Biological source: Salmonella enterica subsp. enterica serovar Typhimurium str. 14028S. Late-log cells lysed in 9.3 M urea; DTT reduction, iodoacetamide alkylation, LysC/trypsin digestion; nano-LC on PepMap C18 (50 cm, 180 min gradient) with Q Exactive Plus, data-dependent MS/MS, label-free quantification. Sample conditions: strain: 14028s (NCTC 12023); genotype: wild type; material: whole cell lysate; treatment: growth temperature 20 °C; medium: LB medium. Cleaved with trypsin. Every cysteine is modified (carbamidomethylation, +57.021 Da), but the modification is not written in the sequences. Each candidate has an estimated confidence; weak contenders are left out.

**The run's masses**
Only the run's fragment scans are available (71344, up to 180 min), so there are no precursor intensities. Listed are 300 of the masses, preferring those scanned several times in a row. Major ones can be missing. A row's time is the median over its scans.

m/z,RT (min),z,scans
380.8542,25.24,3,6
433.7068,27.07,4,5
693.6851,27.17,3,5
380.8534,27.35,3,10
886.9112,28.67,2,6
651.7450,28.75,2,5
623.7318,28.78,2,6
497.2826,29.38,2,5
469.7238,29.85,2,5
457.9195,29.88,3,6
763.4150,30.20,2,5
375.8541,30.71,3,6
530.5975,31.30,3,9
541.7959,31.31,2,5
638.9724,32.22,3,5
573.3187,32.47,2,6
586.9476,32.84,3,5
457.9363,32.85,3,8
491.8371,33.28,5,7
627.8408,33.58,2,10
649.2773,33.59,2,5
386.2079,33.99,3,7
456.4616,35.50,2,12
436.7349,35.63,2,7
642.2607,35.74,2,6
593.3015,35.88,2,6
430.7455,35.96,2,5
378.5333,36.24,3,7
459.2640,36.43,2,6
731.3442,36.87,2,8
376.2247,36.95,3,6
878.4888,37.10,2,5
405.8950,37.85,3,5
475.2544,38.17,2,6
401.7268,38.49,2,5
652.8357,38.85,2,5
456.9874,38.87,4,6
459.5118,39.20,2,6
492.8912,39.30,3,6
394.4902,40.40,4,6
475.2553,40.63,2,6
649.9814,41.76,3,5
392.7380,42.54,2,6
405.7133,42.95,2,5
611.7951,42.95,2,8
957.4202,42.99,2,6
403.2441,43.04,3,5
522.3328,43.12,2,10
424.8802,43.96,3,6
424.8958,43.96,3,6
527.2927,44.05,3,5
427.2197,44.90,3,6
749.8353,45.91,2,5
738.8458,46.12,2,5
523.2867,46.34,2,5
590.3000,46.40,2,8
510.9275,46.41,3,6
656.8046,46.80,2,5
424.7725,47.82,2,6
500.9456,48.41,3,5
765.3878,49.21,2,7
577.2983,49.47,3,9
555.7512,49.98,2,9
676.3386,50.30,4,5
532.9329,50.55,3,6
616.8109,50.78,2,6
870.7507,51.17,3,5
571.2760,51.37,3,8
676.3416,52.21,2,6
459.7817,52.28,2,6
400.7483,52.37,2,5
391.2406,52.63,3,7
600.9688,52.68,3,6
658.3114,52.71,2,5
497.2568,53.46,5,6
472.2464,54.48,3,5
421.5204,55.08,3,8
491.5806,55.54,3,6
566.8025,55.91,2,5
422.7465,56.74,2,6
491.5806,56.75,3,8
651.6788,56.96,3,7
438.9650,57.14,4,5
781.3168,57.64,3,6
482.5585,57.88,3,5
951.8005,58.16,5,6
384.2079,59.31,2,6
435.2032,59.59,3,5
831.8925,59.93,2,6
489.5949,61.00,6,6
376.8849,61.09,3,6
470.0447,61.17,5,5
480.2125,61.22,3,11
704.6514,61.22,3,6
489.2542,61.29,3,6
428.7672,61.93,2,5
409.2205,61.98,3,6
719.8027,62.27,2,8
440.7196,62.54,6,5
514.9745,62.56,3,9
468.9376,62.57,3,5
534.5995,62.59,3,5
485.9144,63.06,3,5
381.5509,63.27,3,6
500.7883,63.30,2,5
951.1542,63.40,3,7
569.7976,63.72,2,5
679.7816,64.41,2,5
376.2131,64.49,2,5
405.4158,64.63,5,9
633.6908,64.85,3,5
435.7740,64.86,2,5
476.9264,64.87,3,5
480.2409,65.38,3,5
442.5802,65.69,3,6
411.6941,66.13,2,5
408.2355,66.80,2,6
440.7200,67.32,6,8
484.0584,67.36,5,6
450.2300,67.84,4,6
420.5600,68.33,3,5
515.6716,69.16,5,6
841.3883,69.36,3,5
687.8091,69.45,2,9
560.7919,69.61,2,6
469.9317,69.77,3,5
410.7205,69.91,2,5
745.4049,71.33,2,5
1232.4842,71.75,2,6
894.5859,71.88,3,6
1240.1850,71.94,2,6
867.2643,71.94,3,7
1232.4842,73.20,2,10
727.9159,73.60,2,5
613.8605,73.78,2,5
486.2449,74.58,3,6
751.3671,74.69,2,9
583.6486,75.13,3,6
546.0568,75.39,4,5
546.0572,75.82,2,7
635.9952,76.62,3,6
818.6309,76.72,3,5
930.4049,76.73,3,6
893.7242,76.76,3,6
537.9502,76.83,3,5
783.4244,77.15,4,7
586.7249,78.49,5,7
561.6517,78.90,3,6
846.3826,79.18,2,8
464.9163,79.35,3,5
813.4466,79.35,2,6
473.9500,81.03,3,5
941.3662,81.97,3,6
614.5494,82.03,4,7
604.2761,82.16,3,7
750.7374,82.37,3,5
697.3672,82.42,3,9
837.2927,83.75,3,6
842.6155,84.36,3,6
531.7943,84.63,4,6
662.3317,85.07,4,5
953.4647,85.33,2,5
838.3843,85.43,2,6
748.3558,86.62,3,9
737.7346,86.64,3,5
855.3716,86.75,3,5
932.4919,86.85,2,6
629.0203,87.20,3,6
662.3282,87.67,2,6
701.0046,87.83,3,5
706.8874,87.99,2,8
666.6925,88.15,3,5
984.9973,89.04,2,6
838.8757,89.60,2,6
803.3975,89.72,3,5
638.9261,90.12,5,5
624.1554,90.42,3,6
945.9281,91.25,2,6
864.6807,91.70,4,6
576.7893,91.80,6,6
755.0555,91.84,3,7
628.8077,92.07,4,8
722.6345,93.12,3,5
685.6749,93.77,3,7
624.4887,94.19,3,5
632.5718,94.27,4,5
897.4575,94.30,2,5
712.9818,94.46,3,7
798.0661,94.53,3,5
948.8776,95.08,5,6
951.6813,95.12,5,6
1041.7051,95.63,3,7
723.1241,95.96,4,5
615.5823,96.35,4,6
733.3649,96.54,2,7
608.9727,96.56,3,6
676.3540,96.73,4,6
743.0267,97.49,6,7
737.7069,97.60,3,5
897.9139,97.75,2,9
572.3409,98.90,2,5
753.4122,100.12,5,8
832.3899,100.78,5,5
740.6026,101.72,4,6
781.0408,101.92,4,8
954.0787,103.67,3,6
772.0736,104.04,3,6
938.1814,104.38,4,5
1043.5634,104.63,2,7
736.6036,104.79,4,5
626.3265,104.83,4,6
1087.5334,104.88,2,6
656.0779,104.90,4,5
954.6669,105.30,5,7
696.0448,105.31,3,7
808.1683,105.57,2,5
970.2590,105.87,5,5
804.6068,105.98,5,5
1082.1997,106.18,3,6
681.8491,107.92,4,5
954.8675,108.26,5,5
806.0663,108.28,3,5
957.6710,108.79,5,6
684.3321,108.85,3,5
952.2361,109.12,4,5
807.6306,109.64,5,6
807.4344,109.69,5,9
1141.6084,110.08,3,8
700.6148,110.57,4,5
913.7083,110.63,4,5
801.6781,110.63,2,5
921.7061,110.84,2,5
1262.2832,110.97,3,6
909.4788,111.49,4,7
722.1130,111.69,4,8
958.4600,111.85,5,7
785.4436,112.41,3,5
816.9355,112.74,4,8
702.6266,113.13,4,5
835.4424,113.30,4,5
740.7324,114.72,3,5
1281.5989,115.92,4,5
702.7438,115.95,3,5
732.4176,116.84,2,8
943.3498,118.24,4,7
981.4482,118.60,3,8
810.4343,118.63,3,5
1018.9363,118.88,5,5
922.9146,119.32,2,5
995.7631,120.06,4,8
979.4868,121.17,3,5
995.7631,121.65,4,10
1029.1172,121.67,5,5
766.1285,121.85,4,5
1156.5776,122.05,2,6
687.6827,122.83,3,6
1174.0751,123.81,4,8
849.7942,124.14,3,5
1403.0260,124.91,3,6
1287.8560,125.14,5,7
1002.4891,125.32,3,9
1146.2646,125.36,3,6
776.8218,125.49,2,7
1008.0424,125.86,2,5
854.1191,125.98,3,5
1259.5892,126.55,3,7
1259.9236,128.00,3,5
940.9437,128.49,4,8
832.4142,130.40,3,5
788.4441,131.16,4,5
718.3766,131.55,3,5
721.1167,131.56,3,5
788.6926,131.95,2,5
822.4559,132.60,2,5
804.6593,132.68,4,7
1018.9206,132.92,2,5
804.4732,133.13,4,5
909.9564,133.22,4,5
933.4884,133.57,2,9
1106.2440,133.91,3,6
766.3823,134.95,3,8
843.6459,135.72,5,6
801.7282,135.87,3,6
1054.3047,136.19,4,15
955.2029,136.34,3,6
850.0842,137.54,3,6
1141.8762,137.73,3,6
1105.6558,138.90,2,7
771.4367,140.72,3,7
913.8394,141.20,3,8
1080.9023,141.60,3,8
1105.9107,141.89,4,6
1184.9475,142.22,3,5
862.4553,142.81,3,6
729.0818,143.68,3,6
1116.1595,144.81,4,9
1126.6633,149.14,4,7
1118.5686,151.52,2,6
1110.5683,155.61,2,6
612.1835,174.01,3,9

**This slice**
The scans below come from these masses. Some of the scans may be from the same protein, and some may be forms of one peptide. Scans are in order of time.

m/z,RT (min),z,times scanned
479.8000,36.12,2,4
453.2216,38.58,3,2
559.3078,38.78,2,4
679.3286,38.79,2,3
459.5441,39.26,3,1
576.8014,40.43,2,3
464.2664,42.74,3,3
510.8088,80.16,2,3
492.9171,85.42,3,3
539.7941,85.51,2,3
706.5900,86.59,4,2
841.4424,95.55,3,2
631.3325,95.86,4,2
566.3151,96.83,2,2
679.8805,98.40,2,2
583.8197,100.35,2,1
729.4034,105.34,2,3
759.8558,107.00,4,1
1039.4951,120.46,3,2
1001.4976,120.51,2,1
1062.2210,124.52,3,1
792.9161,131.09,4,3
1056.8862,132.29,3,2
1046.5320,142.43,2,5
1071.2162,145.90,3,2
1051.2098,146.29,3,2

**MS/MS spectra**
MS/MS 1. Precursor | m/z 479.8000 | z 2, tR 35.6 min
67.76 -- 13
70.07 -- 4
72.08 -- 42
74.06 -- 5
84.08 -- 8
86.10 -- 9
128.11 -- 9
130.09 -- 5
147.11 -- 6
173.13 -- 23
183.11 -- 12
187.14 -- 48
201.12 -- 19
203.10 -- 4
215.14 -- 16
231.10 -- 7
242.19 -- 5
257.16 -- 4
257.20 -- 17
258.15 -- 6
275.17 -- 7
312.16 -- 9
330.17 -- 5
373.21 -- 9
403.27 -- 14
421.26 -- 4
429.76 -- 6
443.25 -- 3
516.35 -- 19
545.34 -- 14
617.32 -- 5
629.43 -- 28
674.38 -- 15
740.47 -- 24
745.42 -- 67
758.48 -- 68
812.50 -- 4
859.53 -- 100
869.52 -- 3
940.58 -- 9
Likeliest peptide: VTELLKQK (99%)
Fragment annotation: {"y7": 859.53, "y6": 758.48, "V immonium": 72.08, "y5": 629.43, "y6-18": 740.47, "a2": 173.13, "y4": 516.35, "b2": 201.12, "y3": 403.27, "b2-18": 183.11, "L/I immonium": 86.10, "b3-18": 312.16, "K-17 immonium": 84.08, "y2": 275.17, "int(TE)": 231.10, "y1": 147.11, "y2-17": 258.15, "T immonium": 74.06, "y1-17": 130.09, "int(LK)": 242.19, "b3": 330.17, "y7-18(2+)": 421.26, "b7": 812.50, "y2-18": 257.16, "int(TE-28)": 203.10, "b4": 443.25}

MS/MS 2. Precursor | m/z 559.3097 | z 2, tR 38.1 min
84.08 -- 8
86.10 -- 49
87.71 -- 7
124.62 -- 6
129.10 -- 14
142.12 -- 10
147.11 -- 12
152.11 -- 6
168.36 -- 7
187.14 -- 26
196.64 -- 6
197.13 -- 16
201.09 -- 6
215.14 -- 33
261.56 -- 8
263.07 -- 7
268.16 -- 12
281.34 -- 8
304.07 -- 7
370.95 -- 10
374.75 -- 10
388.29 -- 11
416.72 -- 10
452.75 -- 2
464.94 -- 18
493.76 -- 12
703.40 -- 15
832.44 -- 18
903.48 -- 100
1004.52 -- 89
Likeliest peptide: LTAEEADKIK (99%)
Fragment annotation: {"y8": 903.48, "y9": 1004.52, "L/I immonium": 86.10, "b2": 215.14, "a2": 187.14, "y7": 832.44, "b2-18": 197.13, "y6": 703.40, "y1-18": 129.10, "y1": 147.11, "y9-18(2+)": 493.76, "b3-18": 268.16, "y3": 388.29, "y7(2+)": 416.72, "K-17 immonium": 84.08, "int(AE)": 201.09}

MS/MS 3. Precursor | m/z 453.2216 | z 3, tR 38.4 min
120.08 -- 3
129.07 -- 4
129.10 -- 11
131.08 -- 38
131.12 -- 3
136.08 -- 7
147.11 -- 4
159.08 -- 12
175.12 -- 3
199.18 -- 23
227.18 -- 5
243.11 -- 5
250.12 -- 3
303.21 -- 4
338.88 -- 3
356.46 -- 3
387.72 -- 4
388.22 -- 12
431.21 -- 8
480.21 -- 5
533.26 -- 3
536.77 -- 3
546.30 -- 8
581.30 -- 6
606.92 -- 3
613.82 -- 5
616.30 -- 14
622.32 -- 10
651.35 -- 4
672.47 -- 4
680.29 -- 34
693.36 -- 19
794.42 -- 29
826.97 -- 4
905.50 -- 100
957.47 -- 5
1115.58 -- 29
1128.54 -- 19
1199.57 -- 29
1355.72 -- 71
Likeliest peptide: SAAGNYTFNERK (99%)
Fragment annotation: {"a2": 131.08, "y10": 1199.57, "y6": 794.42, "y5": 693.36, "y9": 1128.54, "b2": 159.08, "y1-18": 129.10, "y4": 546.30, "Y immonium": 136.08, "y7": 957.47, "int(AGN)": 243.11, "y2": 303.21, "y1": 147.11, "F immonium": 120.08}

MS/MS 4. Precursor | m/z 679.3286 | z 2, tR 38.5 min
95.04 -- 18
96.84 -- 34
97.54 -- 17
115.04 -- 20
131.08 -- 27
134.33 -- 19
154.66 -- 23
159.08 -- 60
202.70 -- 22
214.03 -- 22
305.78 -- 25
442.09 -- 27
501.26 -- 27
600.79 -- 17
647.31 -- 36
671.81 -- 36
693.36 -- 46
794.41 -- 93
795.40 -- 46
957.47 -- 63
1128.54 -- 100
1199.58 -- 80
The same neutral mass as scan 3, at another charge and at about the same time. The peaks in common include that scan's b2, y5, y6, y7, y9 and y10.
Likeliest peptide: SAAGNYTFNERK (90%)
Fragment annotation: {"y9": 1128.54, "y6": 794.41, "y10": 1199.58, "y7": 957.47, "b2": 159.08, "y5": 693.36, "a2": 131.08}

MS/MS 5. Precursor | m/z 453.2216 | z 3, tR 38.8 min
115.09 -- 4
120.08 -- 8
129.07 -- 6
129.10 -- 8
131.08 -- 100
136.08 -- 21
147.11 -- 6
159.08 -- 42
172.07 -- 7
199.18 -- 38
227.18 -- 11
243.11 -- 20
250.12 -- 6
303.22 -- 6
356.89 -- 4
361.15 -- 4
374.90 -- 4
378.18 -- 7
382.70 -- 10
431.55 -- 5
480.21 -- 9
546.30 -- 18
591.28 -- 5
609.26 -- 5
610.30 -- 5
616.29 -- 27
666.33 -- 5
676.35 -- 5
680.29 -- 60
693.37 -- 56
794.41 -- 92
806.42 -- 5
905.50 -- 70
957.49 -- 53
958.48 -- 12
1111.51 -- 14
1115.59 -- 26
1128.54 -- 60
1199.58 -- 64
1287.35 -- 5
The same precursor as scan 3 and at about the same time. Shared peaks include that scan's y1, y2, y4, y5, y6, y7, y9 and y10.
Likeliest peptide: SAAGNYTFNERK (99%)
Fragment annotation: {"a2": 131.08, "y6": 794.41, "y10": 1199.58, "y9": 1128.54, "y5": 693.37, "y7": 957.49, "b2": 159.08, "Y immonium": 136.08, "int(AGN)": 243.11, "y4": 546.30, "y9-17": 1111.51, "F immonium": 120.08, "y1-18": 129.10, "int(GN)": 172.07, "y2": 303.22, "int(AG)": 129.07, "y1": 147.11, "y10-18(2+)": 591.28, "y5-17": 676.35}

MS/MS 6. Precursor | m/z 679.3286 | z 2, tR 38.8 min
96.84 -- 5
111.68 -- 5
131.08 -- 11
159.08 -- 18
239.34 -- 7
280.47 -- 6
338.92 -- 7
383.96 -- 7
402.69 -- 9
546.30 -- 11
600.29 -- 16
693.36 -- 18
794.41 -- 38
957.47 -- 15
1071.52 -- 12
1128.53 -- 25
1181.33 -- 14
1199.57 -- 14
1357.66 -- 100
The same precursor as scan 4 and at about the same time. The peaks in common include that scan's b2, y5, y6, y7, y9 and y10.
Likeliest peptide: SAAGNYTFNERK (99%)
Fragment annotation: {"y6": 794.41, "y9": 1128.53, "b2": 159.08, "y5": 693.36, "y10(2+)": 600.29, "y7": 957.47, "y10": 1199.57, "y8": 1071.52, "a2": 131.08, "y4": 546.30}

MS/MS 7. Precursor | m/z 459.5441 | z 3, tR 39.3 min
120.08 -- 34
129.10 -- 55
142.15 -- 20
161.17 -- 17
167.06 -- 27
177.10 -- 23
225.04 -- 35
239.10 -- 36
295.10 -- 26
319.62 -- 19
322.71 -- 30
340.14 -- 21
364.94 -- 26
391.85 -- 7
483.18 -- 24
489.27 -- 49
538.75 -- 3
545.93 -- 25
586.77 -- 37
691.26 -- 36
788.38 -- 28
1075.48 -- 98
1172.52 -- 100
Likeliest peptide: no peptide assigned

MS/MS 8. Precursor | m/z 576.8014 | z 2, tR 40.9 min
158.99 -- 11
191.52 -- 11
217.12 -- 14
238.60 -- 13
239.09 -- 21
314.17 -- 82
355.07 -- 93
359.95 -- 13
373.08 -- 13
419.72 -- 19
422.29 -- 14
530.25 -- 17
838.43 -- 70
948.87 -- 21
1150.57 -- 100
Likeliest peptide: unidentified

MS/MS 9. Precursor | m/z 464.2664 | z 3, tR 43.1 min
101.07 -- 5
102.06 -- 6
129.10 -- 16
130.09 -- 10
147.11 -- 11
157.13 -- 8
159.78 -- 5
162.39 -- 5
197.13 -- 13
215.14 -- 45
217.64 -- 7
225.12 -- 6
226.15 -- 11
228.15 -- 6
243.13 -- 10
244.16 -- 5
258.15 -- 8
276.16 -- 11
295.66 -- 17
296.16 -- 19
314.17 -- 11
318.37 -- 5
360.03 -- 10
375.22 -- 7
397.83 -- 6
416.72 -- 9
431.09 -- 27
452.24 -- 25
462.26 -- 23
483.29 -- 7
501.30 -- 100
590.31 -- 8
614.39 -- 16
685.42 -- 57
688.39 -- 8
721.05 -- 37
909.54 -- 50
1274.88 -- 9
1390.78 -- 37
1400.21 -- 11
Likeliest peptide: ARPHQLEAIVEK (99%)
Fragment annotation: {"p": 1390.78, "b8(2+)": 452.24, "b4": 462.26, "b5(2+)": 295.66, "y1-18": 129.10, "y2": 276.16, "y1": 147.11, "y1-17": 130.09, "b7(2+)": 416.72, "y2-18": 258.15, "b5": 590.31, "y6": 688.39, "y3": 375.22, "b2": 228.15, "E immonium": 102.06, "Q immonium": 101.07}
Probable second peptide in the scan: ELALPKEK (2+, m/z 464.28): b2 243.13, b3 314.17, y4 501.30, y5 614.39, y6 685.42

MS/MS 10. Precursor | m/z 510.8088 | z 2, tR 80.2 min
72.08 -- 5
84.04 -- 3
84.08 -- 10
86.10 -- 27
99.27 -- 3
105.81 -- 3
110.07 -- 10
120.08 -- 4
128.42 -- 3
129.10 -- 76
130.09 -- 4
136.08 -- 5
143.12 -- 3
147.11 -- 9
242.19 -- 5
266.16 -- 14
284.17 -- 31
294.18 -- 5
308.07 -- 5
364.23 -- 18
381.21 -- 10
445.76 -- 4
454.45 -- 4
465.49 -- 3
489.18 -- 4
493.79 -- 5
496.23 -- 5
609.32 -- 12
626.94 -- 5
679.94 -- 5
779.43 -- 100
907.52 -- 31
Likeliest peptide: LKGILDSFK (99%)
Fragment annotation: {"y7": 779.43, "y1-18": 129.10, "y8": 907.52, "L/I immonium": 86.10, "y5": 609.32, "y3": 381.21, "K-17 immonium": 84.08, "y1": 147.11, "y4": 496.23, "y2": 294.18, "b2": 242.19, "y8-17(2+)": 445.76, "y1-17": 130.09, "F immonium": 120.08}

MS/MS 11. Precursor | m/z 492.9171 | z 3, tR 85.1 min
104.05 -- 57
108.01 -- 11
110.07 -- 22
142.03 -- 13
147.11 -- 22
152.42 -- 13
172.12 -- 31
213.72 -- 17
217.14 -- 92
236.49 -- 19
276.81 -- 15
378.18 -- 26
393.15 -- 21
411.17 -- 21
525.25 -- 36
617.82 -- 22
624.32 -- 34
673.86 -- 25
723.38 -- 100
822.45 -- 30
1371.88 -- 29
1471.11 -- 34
Likeliest peptide: MLDASHVVVFCAK (99%)
Fragment annotation: {"y6": 723.38, "a2": 217.14, "M immonium": 104.05, "y4": 525.25, "y5": 624.32, "y7": 822.45, "y3": 378.18, "H immonium": 110.07, "y1": 147.11, "int(DASH)": 411.17}

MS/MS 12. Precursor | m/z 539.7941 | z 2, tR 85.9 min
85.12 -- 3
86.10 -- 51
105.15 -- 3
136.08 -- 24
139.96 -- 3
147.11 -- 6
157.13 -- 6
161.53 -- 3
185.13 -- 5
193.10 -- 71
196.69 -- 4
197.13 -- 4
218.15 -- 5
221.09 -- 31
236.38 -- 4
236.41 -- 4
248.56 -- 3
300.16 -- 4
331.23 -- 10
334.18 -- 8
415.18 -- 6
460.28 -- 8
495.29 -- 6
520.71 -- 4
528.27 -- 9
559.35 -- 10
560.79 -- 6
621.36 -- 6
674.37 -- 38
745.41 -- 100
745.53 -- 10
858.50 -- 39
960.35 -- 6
Likeliest peptide: GYLADVELAK (99%)
Fragment annotation: {"y7": 745.41, "a2": 193.10, "L/I immonium": 86.10, "y8": 858.50, "y6": 674.37, "b2": 221.09, "Y immonium": 136.08, "y5": 559.35, "y3": 331.23, "b3": 334.18, "y4": 460.28, "int(ADVE)": 415.18, "y1": 147.11, "int(LA-28)": 157.13, "int(LA)": 185.13, "y2": 218.15, "int(LAD)": 300.16}

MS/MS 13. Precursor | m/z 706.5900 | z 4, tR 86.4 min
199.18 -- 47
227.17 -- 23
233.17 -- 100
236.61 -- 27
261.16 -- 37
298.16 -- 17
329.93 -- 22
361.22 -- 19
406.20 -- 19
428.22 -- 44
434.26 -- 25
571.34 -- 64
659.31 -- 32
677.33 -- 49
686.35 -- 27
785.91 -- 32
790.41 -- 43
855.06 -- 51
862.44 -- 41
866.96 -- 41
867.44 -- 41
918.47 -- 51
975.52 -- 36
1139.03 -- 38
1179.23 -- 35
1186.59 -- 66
Likeliest peptide: FIATNPDTHGRGFYPACGALCAGIEK (60%)
Fragment annotation: {"a2": 233.17, "y9": 918.47, "y24(3+)": 855.06, "y6": 677.33, "y7": 790.41, "y21(2+)": 1139.03, "b2": 261.16}

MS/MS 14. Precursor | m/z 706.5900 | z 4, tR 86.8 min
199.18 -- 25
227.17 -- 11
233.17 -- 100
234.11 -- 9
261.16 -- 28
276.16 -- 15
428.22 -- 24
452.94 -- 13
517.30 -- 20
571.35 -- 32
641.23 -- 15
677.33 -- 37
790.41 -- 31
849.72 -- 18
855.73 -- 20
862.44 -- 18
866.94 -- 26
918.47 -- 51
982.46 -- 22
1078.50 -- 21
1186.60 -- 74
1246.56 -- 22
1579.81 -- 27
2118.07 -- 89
Likeliest peptide: FIATNPDTHGRGFYPACGALCAGIEK (90%)
Fragment annotation: {"a2": 233.17, "y9": 918.47, "y6": 677.33, "y7": 790.41, "b2": 261.16, "y10": 1078.50, "y5": 517.30, "y2": 276.16}

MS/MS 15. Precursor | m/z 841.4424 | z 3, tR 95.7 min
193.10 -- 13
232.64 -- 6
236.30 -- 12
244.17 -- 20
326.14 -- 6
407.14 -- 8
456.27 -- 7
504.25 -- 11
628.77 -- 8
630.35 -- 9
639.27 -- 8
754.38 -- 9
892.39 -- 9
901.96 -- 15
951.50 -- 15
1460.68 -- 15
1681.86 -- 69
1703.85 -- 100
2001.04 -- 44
Likeliest peptide: GYTSLVVVPVGHHSVEDFNAGLPK (90%)
Fragment annotation: {"y16": 1703.85, "y19": 2001.04, "y2": 244.17, "y17(2+)": 901.96, "y18(2+)": 951.50, "a2": 193.10, "b5-18": 504.25}

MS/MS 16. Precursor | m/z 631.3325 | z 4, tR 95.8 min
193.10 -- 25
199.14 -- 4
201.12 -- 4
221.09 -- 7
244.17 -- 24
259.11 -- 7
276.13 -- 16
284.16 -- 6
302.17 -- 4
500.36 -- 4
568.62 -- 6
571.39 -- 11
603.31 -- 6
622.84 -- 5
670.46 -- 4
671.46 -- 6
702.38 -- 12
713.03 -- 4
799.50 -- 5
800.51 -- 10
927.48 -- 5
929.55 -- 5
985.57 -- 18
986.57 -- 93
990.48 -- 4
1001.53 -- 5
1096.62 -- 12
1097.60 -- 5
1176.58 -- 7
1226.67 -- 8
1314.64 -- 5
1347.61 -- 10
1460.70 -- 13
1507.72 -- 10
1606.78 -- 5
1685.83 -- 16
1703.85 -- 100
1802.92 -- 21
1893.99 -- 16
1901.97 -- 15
Likeliest peptide: GYTSLVVVPVGHHSVEDFNAGLPK (90%)
Fragment annotation: {"y16": 1703.85, "a2": 193.10, "y2": 244.17, "y17": 1802.92, "y16-18": 1685.83, "y18": 1901.97, "b7-18": 702.38, "y14": 1507.72, "y11": 1176.58, "b2": 221.09, "y16(3+)": 568.62, "b6-18": 603.31, "int(TSL-18)": 284.16, "y15": 1606.78, "int(VV)": 199.14, "y9": 990.48, "int(TSL)": 302.17, "int(SL)": 201.12}

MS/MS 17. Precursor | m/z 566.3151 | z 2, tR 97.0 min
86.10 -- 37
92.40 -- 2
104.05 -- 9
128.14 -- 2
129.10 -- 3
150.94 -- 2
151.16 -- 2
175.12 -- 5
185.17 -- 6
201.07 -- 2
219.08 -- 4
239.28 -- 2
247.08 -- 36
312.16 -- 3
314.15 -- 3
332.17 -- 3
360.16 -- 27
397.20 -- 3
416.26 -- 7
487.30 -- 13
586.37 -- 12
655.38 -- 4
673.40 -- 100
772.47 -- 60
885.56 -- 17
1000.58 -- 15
Likeliest peptide: MDIVSVALQR (99%)
Fragment annotation: {"y6": 673.40, "y7": 772.47, "L/I immonium": 86.10, "b2": 247.08, "b3": 360.16, "y8": 885.56, "y9": 1000.58, "y4": 487.30, "y5": 586.37, "M immonium": 104.05, "y3": 416.26, "y1": 175.12, "a2": 219.08, "a3": 332.17}

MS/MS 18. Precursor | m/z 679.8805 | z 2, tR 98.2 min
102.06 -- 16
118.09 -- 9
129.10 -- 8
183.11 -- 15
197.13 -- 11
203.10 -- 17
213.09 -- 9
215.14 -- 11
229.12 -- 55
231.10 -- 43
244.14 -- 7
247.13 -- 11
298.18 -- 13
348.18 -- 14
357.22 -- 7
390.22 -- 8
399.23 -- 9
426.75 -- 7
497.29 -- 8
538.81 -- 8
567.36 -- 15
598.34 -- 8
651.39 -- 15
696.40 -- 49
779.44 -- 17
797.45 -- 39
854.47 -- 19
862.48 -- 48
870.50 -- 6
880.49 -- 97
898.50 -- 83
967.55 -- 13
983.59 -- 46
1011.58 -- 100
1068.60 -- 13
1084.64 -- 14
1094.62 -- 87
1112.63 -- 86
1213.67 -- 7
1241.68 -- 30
Likeliest peptide: SRLPLETTLTEV (99%)
Fragment annotation: {"b9": 1011.58, "b8-18": 880.49, "b10-18": 1094.62, "b10": 1112.63, "b8": 898.50, "y2-18": 229.12, "b6": 696.40, "a9": 983.59, "int(ET)": 231.10, "b7": 797.45, "b11": 1241.68, "int(TT)": 203.10, "b7-18": 779.44, "E immonium": 102.06, "b5": 567.36, "y3": 348.18, "a10": 1084.64, "y2": 247.13, "int(TL-18)": 197.13, "int(TL)": 215.14, "y1": 118.09, "int(ET-18)": 213.09, "b7(2+)": 399.23, "b7-18(2+)": 390.22, "b9-18(2+)": 497.29, "a11": 1213.67, "b3": 357.22, "b2": 244.14, "a8": 870.50}

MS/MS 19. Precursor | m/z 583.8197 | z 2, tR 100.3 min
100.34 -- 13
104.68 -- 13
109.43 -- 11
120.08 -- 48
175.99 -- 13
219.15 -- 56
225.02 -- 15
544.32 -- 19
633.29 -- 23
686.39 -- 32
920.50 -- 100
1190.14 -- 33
Likeliest peptide: FVSFNINGLR (60%)
Fragment annotation: {"y8": 920.50, "a2": 219.15, "F immonium": 120.08, "y6": 686.39}

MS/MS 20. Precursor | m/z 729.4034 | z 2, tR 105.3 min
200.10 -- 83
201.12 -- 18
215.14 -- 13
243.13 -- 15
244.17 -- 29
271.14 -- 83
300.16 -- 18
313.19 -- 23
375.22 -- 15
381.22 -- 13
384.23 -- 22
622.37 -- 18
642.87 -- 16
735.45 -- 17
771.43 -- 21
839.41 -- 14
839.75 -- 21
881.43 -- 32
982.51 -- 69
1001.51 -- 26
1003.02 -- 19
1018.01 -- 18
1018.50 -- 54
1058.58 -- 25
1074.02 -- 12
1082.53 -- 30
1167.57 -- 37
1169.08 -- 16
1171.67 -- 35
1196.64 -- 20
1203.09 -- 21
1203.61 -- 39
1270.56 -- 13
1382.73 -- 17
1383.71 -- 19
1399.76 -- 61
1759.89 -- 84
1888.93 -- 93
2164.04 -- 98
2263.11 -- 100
Likeliest peptide: unknown
Several fragments fit a peptide of similar m/z: AQALQAAVEGNVNHMWTISCLQLHPK (4+, m/z 729.87): b2 200.10, y2 244.17, b3 271.14, y3 381.22, b4 384.23, y5 622.37, y6 735.45, y8 982.51, y10 1196.64, y11 1382.73, y18 2164.04, y19 2263.11

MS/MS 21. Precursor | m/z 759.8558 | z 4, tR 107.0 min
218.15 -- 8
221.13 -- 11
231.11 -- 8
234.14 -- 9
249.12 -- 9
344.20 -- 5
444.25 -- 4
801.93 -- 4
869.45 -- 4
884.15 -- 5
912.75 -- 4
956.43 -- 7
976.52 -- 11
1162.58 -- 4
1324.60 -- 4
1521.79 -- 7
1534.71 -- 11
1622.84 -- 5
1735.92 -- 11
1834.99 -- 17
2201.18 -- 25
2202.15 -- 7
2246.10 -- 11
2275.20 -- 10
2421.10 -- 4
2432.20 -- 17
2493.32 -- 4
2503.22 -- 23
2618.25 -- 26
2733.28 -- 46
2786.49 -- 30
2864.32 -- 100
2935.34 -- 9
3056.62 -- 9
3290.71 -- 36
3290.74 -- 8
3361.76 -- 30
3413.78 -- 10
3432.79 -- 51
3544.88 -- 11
Likeliest peptide: TAMDDAWLERVVDQEDADGRFATPEAK (95%) / TAMDDAWLDRVVDQEEADGRFATPEAK (5%)
Fragment annotation (best match): {"y25": 2864.32, "y24": 2733.28, "y23": 2618.25, "y22": 2503.22, "y21": 2432.20, "y20": 2246.10, "y14": 1534.71, "y9": 976.52, "y26": 2935.34, "y2": 218.15, "y11": 1162.58, "b21": 2421.10, "y4": 444.25}
Probable second peptide in the scan: FTIAASFGNVHGVYKPGNVVLTPTILRDSQDYVSK (5+, m/z 759.60): y2 234.14, b2 249.12, y13 1521.79, y14 1622.84, y15 1735.92, y16 1834.99, y25 2786.49, y28 3056.62, y30 3290.71, y31 3361.76, y32 3432.79

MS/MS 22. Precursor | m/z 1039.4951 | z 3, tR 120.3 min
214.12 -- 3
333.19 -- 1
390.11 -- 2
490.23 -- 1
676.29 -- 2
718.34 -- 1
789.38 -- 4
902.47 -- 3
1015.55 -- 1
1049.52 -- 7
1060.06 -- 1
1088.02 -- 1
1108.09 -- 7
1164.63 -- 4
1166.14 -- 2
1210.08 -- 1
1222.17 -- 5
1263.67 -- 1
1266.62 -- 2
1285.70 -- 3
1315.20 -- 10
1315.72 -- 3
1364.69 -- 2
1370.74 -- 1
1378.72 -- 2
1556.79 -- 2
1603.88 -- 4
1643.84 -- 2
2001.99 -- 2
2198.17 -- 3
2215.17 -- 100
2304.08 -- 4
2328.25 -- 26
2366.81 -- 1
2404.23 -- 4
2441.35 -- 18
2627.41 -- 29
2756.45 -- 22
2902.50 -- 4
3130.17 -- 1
Likeliest peptide: CDNPVLIMGDMNISPTDLDIGIGEENRK (60%)
Fragment annotation: {"y8": 902.47, "y18": 2001.99, "y14": 1556.79, "b3": 390.11, "y15": 1643.84, "y9": 1015.55}
Probable second peptide in the scan: AAAFEGELIPASQIDRLATLPTYEEAIAR (3+, m/z 1039.55): b3 214.12, b5 490.23, b7 676.29, b8 789.38, y9 1049.52, y14 1603.88, y20 2215.17, y21 2328.25, y22 2441.35, y24 2627.41, y25 2756.45

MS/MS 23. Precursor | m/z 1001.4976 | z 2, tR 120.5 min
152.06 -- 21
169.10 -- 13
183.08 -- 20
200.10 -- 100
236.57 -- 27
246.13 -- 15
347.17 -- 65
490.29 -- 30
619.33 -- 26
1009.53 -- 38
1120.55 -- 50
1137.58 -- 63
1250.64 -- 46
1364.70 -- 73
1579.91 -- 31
Likeliest peptide: AQFYQNLQNYLETELK (99%)
Fragment annotation: {"b2": 200.10, "y11": 1364.70, "b3": 347.17, "y9": 1137.58, "y9-17": 1120.55, "y10": 1250.64, "y8": 1009.53, "y4": 490.29, "y5": 619.33, "b2-17": 183.08}

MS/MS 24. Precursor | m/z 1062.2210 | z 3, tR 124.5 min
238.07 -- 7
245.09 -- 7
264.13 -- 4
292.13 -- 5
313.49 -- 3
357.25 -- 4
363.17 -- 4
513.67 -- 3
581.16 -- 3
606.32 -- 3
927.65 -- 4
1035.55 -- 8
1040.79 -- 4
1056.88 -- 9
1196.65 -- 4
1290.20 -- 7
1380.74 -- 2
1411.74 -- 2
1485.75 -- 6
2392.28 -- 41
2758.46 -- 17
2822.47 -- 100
Likeliest peptide: QYAPM(+15.99)SVAQQSLVLFAAERGYLADVELAK (60%)
Fragment annotation: {"y26": 2822.47, "y22": 2392.28, "y26-64": 2758.46, "int(PM(+15.99))": 245.09, "b2": 292.13, "y22(2+)": 1196.65, "b3": 363.17, "a2": 264.13, "y26(2+)": 1411.74}

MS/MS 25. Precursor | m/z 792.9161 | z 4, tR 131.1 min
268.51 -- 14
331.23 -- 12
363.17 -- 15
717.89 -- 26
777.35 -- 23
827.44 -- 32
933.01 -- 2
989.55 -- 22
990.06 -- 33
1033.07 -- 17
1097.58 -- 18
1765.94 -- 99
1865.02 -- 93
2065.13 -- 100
Likeliest peptide: QYAPMSVAQQSLVLFAAERGYLADVELAK (90%)
Fragment annotation: {"y19": 2065.13, "y16": 1765.94, "y17": 1865.02, "y13(2+)": 717.89, "b7": 777.35, "y18(2+)": 989.55, "y19(2+)": 1033.07, "b3": 363.17, "y3": 331.23, "y17(2+)": 933.01}

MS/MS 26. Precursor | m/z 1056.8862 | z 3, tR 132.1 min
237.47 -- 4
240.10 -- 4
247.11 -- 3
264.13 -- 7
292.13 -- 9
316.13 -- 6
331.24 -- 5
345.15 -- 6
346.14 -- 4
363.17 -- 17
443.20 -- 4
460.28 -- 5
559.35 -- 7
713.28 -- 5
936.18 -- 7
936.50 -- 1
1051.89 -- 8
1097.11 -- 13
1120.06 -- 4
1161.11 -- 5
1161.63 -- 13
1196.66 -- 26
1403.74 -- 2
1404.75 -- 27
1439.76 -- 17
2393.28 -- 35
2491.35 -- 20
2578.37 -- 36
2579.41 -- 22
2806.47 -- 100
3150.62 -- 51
Against scan 12, the neutral mass is about 2090.06 Da heavier. Shared peaks include that scan's y3, y4 and y5.
Likeliest peptide: QYAPMSVAQQSLVLFAAERGYLADVELAK (90%)
Fragment annotation: {"y26": 2806.47, "y24": 2578.37, "y22(2+)": 1196.66, "y23": 2491.35, "b3": 363.17, "y20(2+)": 1097.11, "b2": 292.13, "y5": 559.35, "a2": 264.13, "b3-18": 345.15, "int(PMS)": 316.13, "y4": 460.28, "y21(2+)": 1161.11, "y3": 331.24, "b4-17": 443.20, "b3-17": 346.14, "y26(2+)": 1403.74}

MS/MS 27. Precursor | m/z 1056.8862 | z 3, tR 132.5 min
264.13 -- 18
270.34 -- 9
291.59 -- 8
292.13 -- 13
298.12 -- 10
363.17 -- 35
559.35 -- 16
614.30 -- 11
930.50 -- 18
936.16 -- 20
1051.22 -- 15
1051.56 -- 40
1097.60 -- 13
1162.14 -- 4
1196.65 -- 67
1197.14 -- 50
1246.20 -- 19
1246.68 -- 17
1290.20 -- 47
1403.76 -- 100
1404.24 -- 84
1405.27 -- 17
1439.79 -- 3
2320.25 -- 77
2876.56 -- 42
The same precursor as scan 26 and at about the same time. Recurring here: that scan's b2, b3, y5, y22(2+) and y26(2+).
Likeliest peptide: QYAPMSVAQQSLVLFAAERGYLADVELAK (60%)
Fragment annotation: {"y26(2+)": 1403.76, "y22(2+)": 1196.65, "p-17(3+) iso1": 1051.56, "b3": 363.17, "y23(2+)": 1246.20, "a2": 264.13, "y5": 559.35, "p-17(3+)": 1051.22, "b2": 292.13, "int(PMSVAQ)": 614.30}

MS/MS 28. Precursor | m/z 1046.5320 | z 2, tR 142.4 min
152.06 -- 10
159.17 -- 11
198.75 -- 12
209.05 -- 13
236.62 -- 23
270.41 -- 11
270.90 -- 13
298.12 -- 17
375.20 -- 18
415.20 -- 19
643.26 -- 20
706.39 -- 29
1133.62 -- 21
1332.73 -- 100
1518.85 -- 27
Likeliest peptide: (-17.03)-QYAPMSVAQQSLVLFAAER (90%)
Fragment annotation: {"y12": 1332.73, "y6": 706.39, "y14": 1518.85, "y10": 1133.62, "b6-18": 643.26, "int(PMSV)": 415.20, "y3": 375.20}

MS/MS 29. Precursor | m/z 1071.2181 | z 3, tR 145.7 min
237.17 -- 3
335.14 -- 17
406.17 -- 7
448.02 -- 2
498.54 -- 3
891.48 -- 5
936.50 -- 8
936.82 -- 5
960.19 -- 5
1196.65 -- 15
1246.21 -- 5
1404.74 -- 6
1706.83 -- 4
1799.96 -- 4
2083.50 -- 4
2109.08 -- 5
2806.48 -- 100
Likeliest peptide: (+43.01)-QYAPMSVAQQSLVLFAAERGYLADVELAK (40%)
Fragment annotation: {"y26": 2806.48, "b2": 335.14, "y22(2+)": 1196.65, "b3": 406.17, "b15": 1706.83}

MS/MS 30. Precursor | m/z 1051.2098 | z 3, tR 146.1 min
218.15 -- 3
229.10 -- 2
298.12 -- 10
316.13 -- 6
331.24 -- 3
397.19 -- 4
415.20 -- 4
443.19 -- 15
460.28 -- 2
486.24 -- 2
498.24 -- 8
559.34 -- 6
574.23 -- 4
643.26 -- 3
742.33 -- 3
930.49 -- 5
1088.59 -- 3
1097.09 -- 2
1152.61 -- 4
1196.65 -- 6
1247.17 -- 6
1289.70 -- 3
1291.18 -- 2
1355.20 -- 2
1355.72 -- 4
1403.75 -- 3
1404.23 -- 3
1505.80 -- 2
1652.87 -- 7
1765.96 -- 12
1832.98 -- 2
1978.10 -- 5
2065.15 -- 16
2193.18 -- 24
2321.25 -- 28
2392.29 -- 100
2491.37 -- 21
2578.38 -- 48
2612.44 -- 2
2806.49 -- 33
Against scan 25, the neutral mass is about 17.03 Da lighter. Shared peaks include scan 25's y3, y16 and y19.
Likeliest peptide: (-17.03)-QYAPMSVAQQSLVLFAAERGYLADVELAK (99%)
Fragment annotation: {"y22": 2392.29, "y24": 2578.38, "y26": 2806.49, "y21": 2321.25, "y20": 2193.18, "y23": 2491.37, "y19": 2065.15, "b4": 443.19, "y16": 1765.96, "int(PMS-18)": 298.12, "y15": 1652.87, "y5": 559.34, "int(PMS)": 316.13, "y22(2+)": 1196.65, "y18": 1978.10, "b5": 574.23, "y21-17(2+)": 1152.61, "a4": 415.20, "y2": 218.15, "b6-18": 643.26, "y26(2+)": 1403.75, "y24(2+)": 1289.70, "b7-18": 742.33, "y20-17(2+)": 1088.59, "y3": 331.24, "int(PM)": 229.10, "int(PMSVA)": 486.24, "y14": 1505.80, "y4": 460.28, "y20(2+)": 1097.09}

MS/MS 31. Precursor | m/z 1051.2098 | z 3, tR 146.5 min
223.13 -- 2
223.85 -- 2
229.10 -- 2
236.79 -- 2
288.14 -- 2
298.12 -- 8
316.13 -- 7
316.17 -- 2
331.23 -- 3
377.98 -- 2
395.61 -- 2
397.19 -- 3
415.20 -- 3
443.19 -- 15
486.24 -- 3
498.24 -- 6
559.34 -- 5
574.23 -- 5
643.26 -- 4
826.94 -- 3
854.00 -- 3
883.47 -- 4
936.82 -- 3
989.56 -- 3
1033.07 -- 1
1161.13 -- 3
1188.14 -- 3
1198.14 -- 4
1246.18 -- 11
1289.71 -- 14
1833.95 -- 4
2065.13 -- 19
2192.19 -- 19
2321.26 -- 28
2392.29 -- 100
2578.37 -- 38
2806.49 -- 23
Same precursor as scan 30 and at about the same time. Recurring here: that scan's y3, y5, y19, y21, y22, y24, y24(2+) and y26.
Likeliest peptide: (-17.03)-QYAPMSVAQQSLVLFAAERGYLADVELAK (90%)
Fragment annotation: {"y22": 2392.29, "y24": 2578.37, "y21": 2321.26, "y26": 2806.49, "y19": 2065.13, "b4": 443.19, "y24(2+)": 1289.71, "y23(2+)": 1246.18, "int(PMS-18)": 298.12, "int(PMS)": 316.13, "y5": 559.34, "b5": 574.23, "y16(2+)": 883.47, "b6-18": 643.26, "y22-17(2+)": 1188.14, "y15(2+)": 826.94, "a4": 415.20, "int(PMSVA)": 486.24, "y18(2+)": 989.56, "y21(2+)": 1161.13, "y3": 331.23, "int(PM)": 229.10, "y19(2+)": 1033.07}

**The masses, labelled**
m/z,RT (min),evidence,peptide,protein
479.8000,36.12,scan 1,VTELLKQK,atpA
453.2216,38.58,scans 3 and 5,SAAGNYTFNERK,nfsB
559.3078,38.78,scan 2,LTAEEADKIK,nfsB
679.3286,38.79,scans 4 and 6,SAAGNYTFNERK,nfsB
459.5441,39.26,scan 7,unlabelled,-
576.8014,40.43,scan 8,unlabelled,-
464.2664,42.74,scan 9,ARPHQLEAIVEK,xthA
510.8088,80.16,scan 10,LKGILDSFK,atpA
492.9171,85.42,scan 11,MLDASHVVVFCAK,nfsB
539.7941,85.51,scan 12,GYLADVELAK,atpA
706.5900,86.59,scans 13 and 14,FIATNPDTHGRGFYPACGALCAGIEK,nagD
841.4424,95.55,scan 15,GYTSLVVVPVGHHSVEDFNAGLPK,nfsB
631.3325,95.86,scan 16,GYTSLVVVPVGHHSVEDFNAGLPK,nfsB
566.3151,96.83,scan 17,MDIVSVALQR,nfsB
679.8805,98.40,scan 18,SRLPLETTLTEV,nfsB
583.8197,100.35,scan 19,FVSFNINGLR (uncertain),"xthA, if the peptide is right"
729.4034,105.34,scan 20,unlabelled,-
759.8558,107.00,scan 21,TAMDDAWLERVVDQEDADGRFATPEAK,nfsB
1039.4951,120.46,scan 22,CDNPVLIMGDMNISPTDLDIGIGEENRK (uncertain),"xthA, if the peptide is right"
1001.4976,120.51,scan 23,AQFYQNLQNYLETELK,xthA
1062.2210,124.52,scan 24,QYAPM(+15.99)SVAQQSLVLFAAERGYLADVELAK (uncertain),"atpA, if the peptide is right"
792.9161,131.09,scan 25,QYAPMSVAQQSLVLFAAERGYLADVELAK,atpA
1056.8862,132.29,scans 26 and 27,QYAPMSVAQQSLVLFAAERGYLADVELAK,atpA
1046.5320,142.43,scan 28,(-17.03)-QYAPMSVAQQSLVLFAAER,atpA
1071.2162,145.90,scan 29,(+43.01)-QYAPMSVAQQSLVLFAAERGYLADVELAK (only a guess),"atpA, if the peptide is right"
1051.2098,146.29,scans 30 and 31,(-17.03)-QYAPMSVAQQSLVLFAAERGYLADVELAK,atpA

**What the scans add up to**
- Scans 1, 10, 12, 25, 26, 28, 30 and 31: 5 peptides of ATP synthase subunit alpha (atpA, Q7CPE1). These scans cover residues 427-463 and 500-508 of its 513 residues. Scans 24, 27 and 29 may belong here too.
- Scans 2, 3, 4, 5, 6, 11, 15, 16, 17, 18 and 21: 7 peptides of Oxygen-insensitive NAD(P)H nitroreductase (nfsB, P15888). These scans cover residues 1-10, 22-31, 63-114 and 182-217 of its 217 residues.
- Scans 9 and 23: 2 peptides of Exodeoxyribonuclease III (xthA, P0A1A9). These scans cover residues 13-24 and 126-141 of its 268 residues. Scans 19 and 22 may belong here too.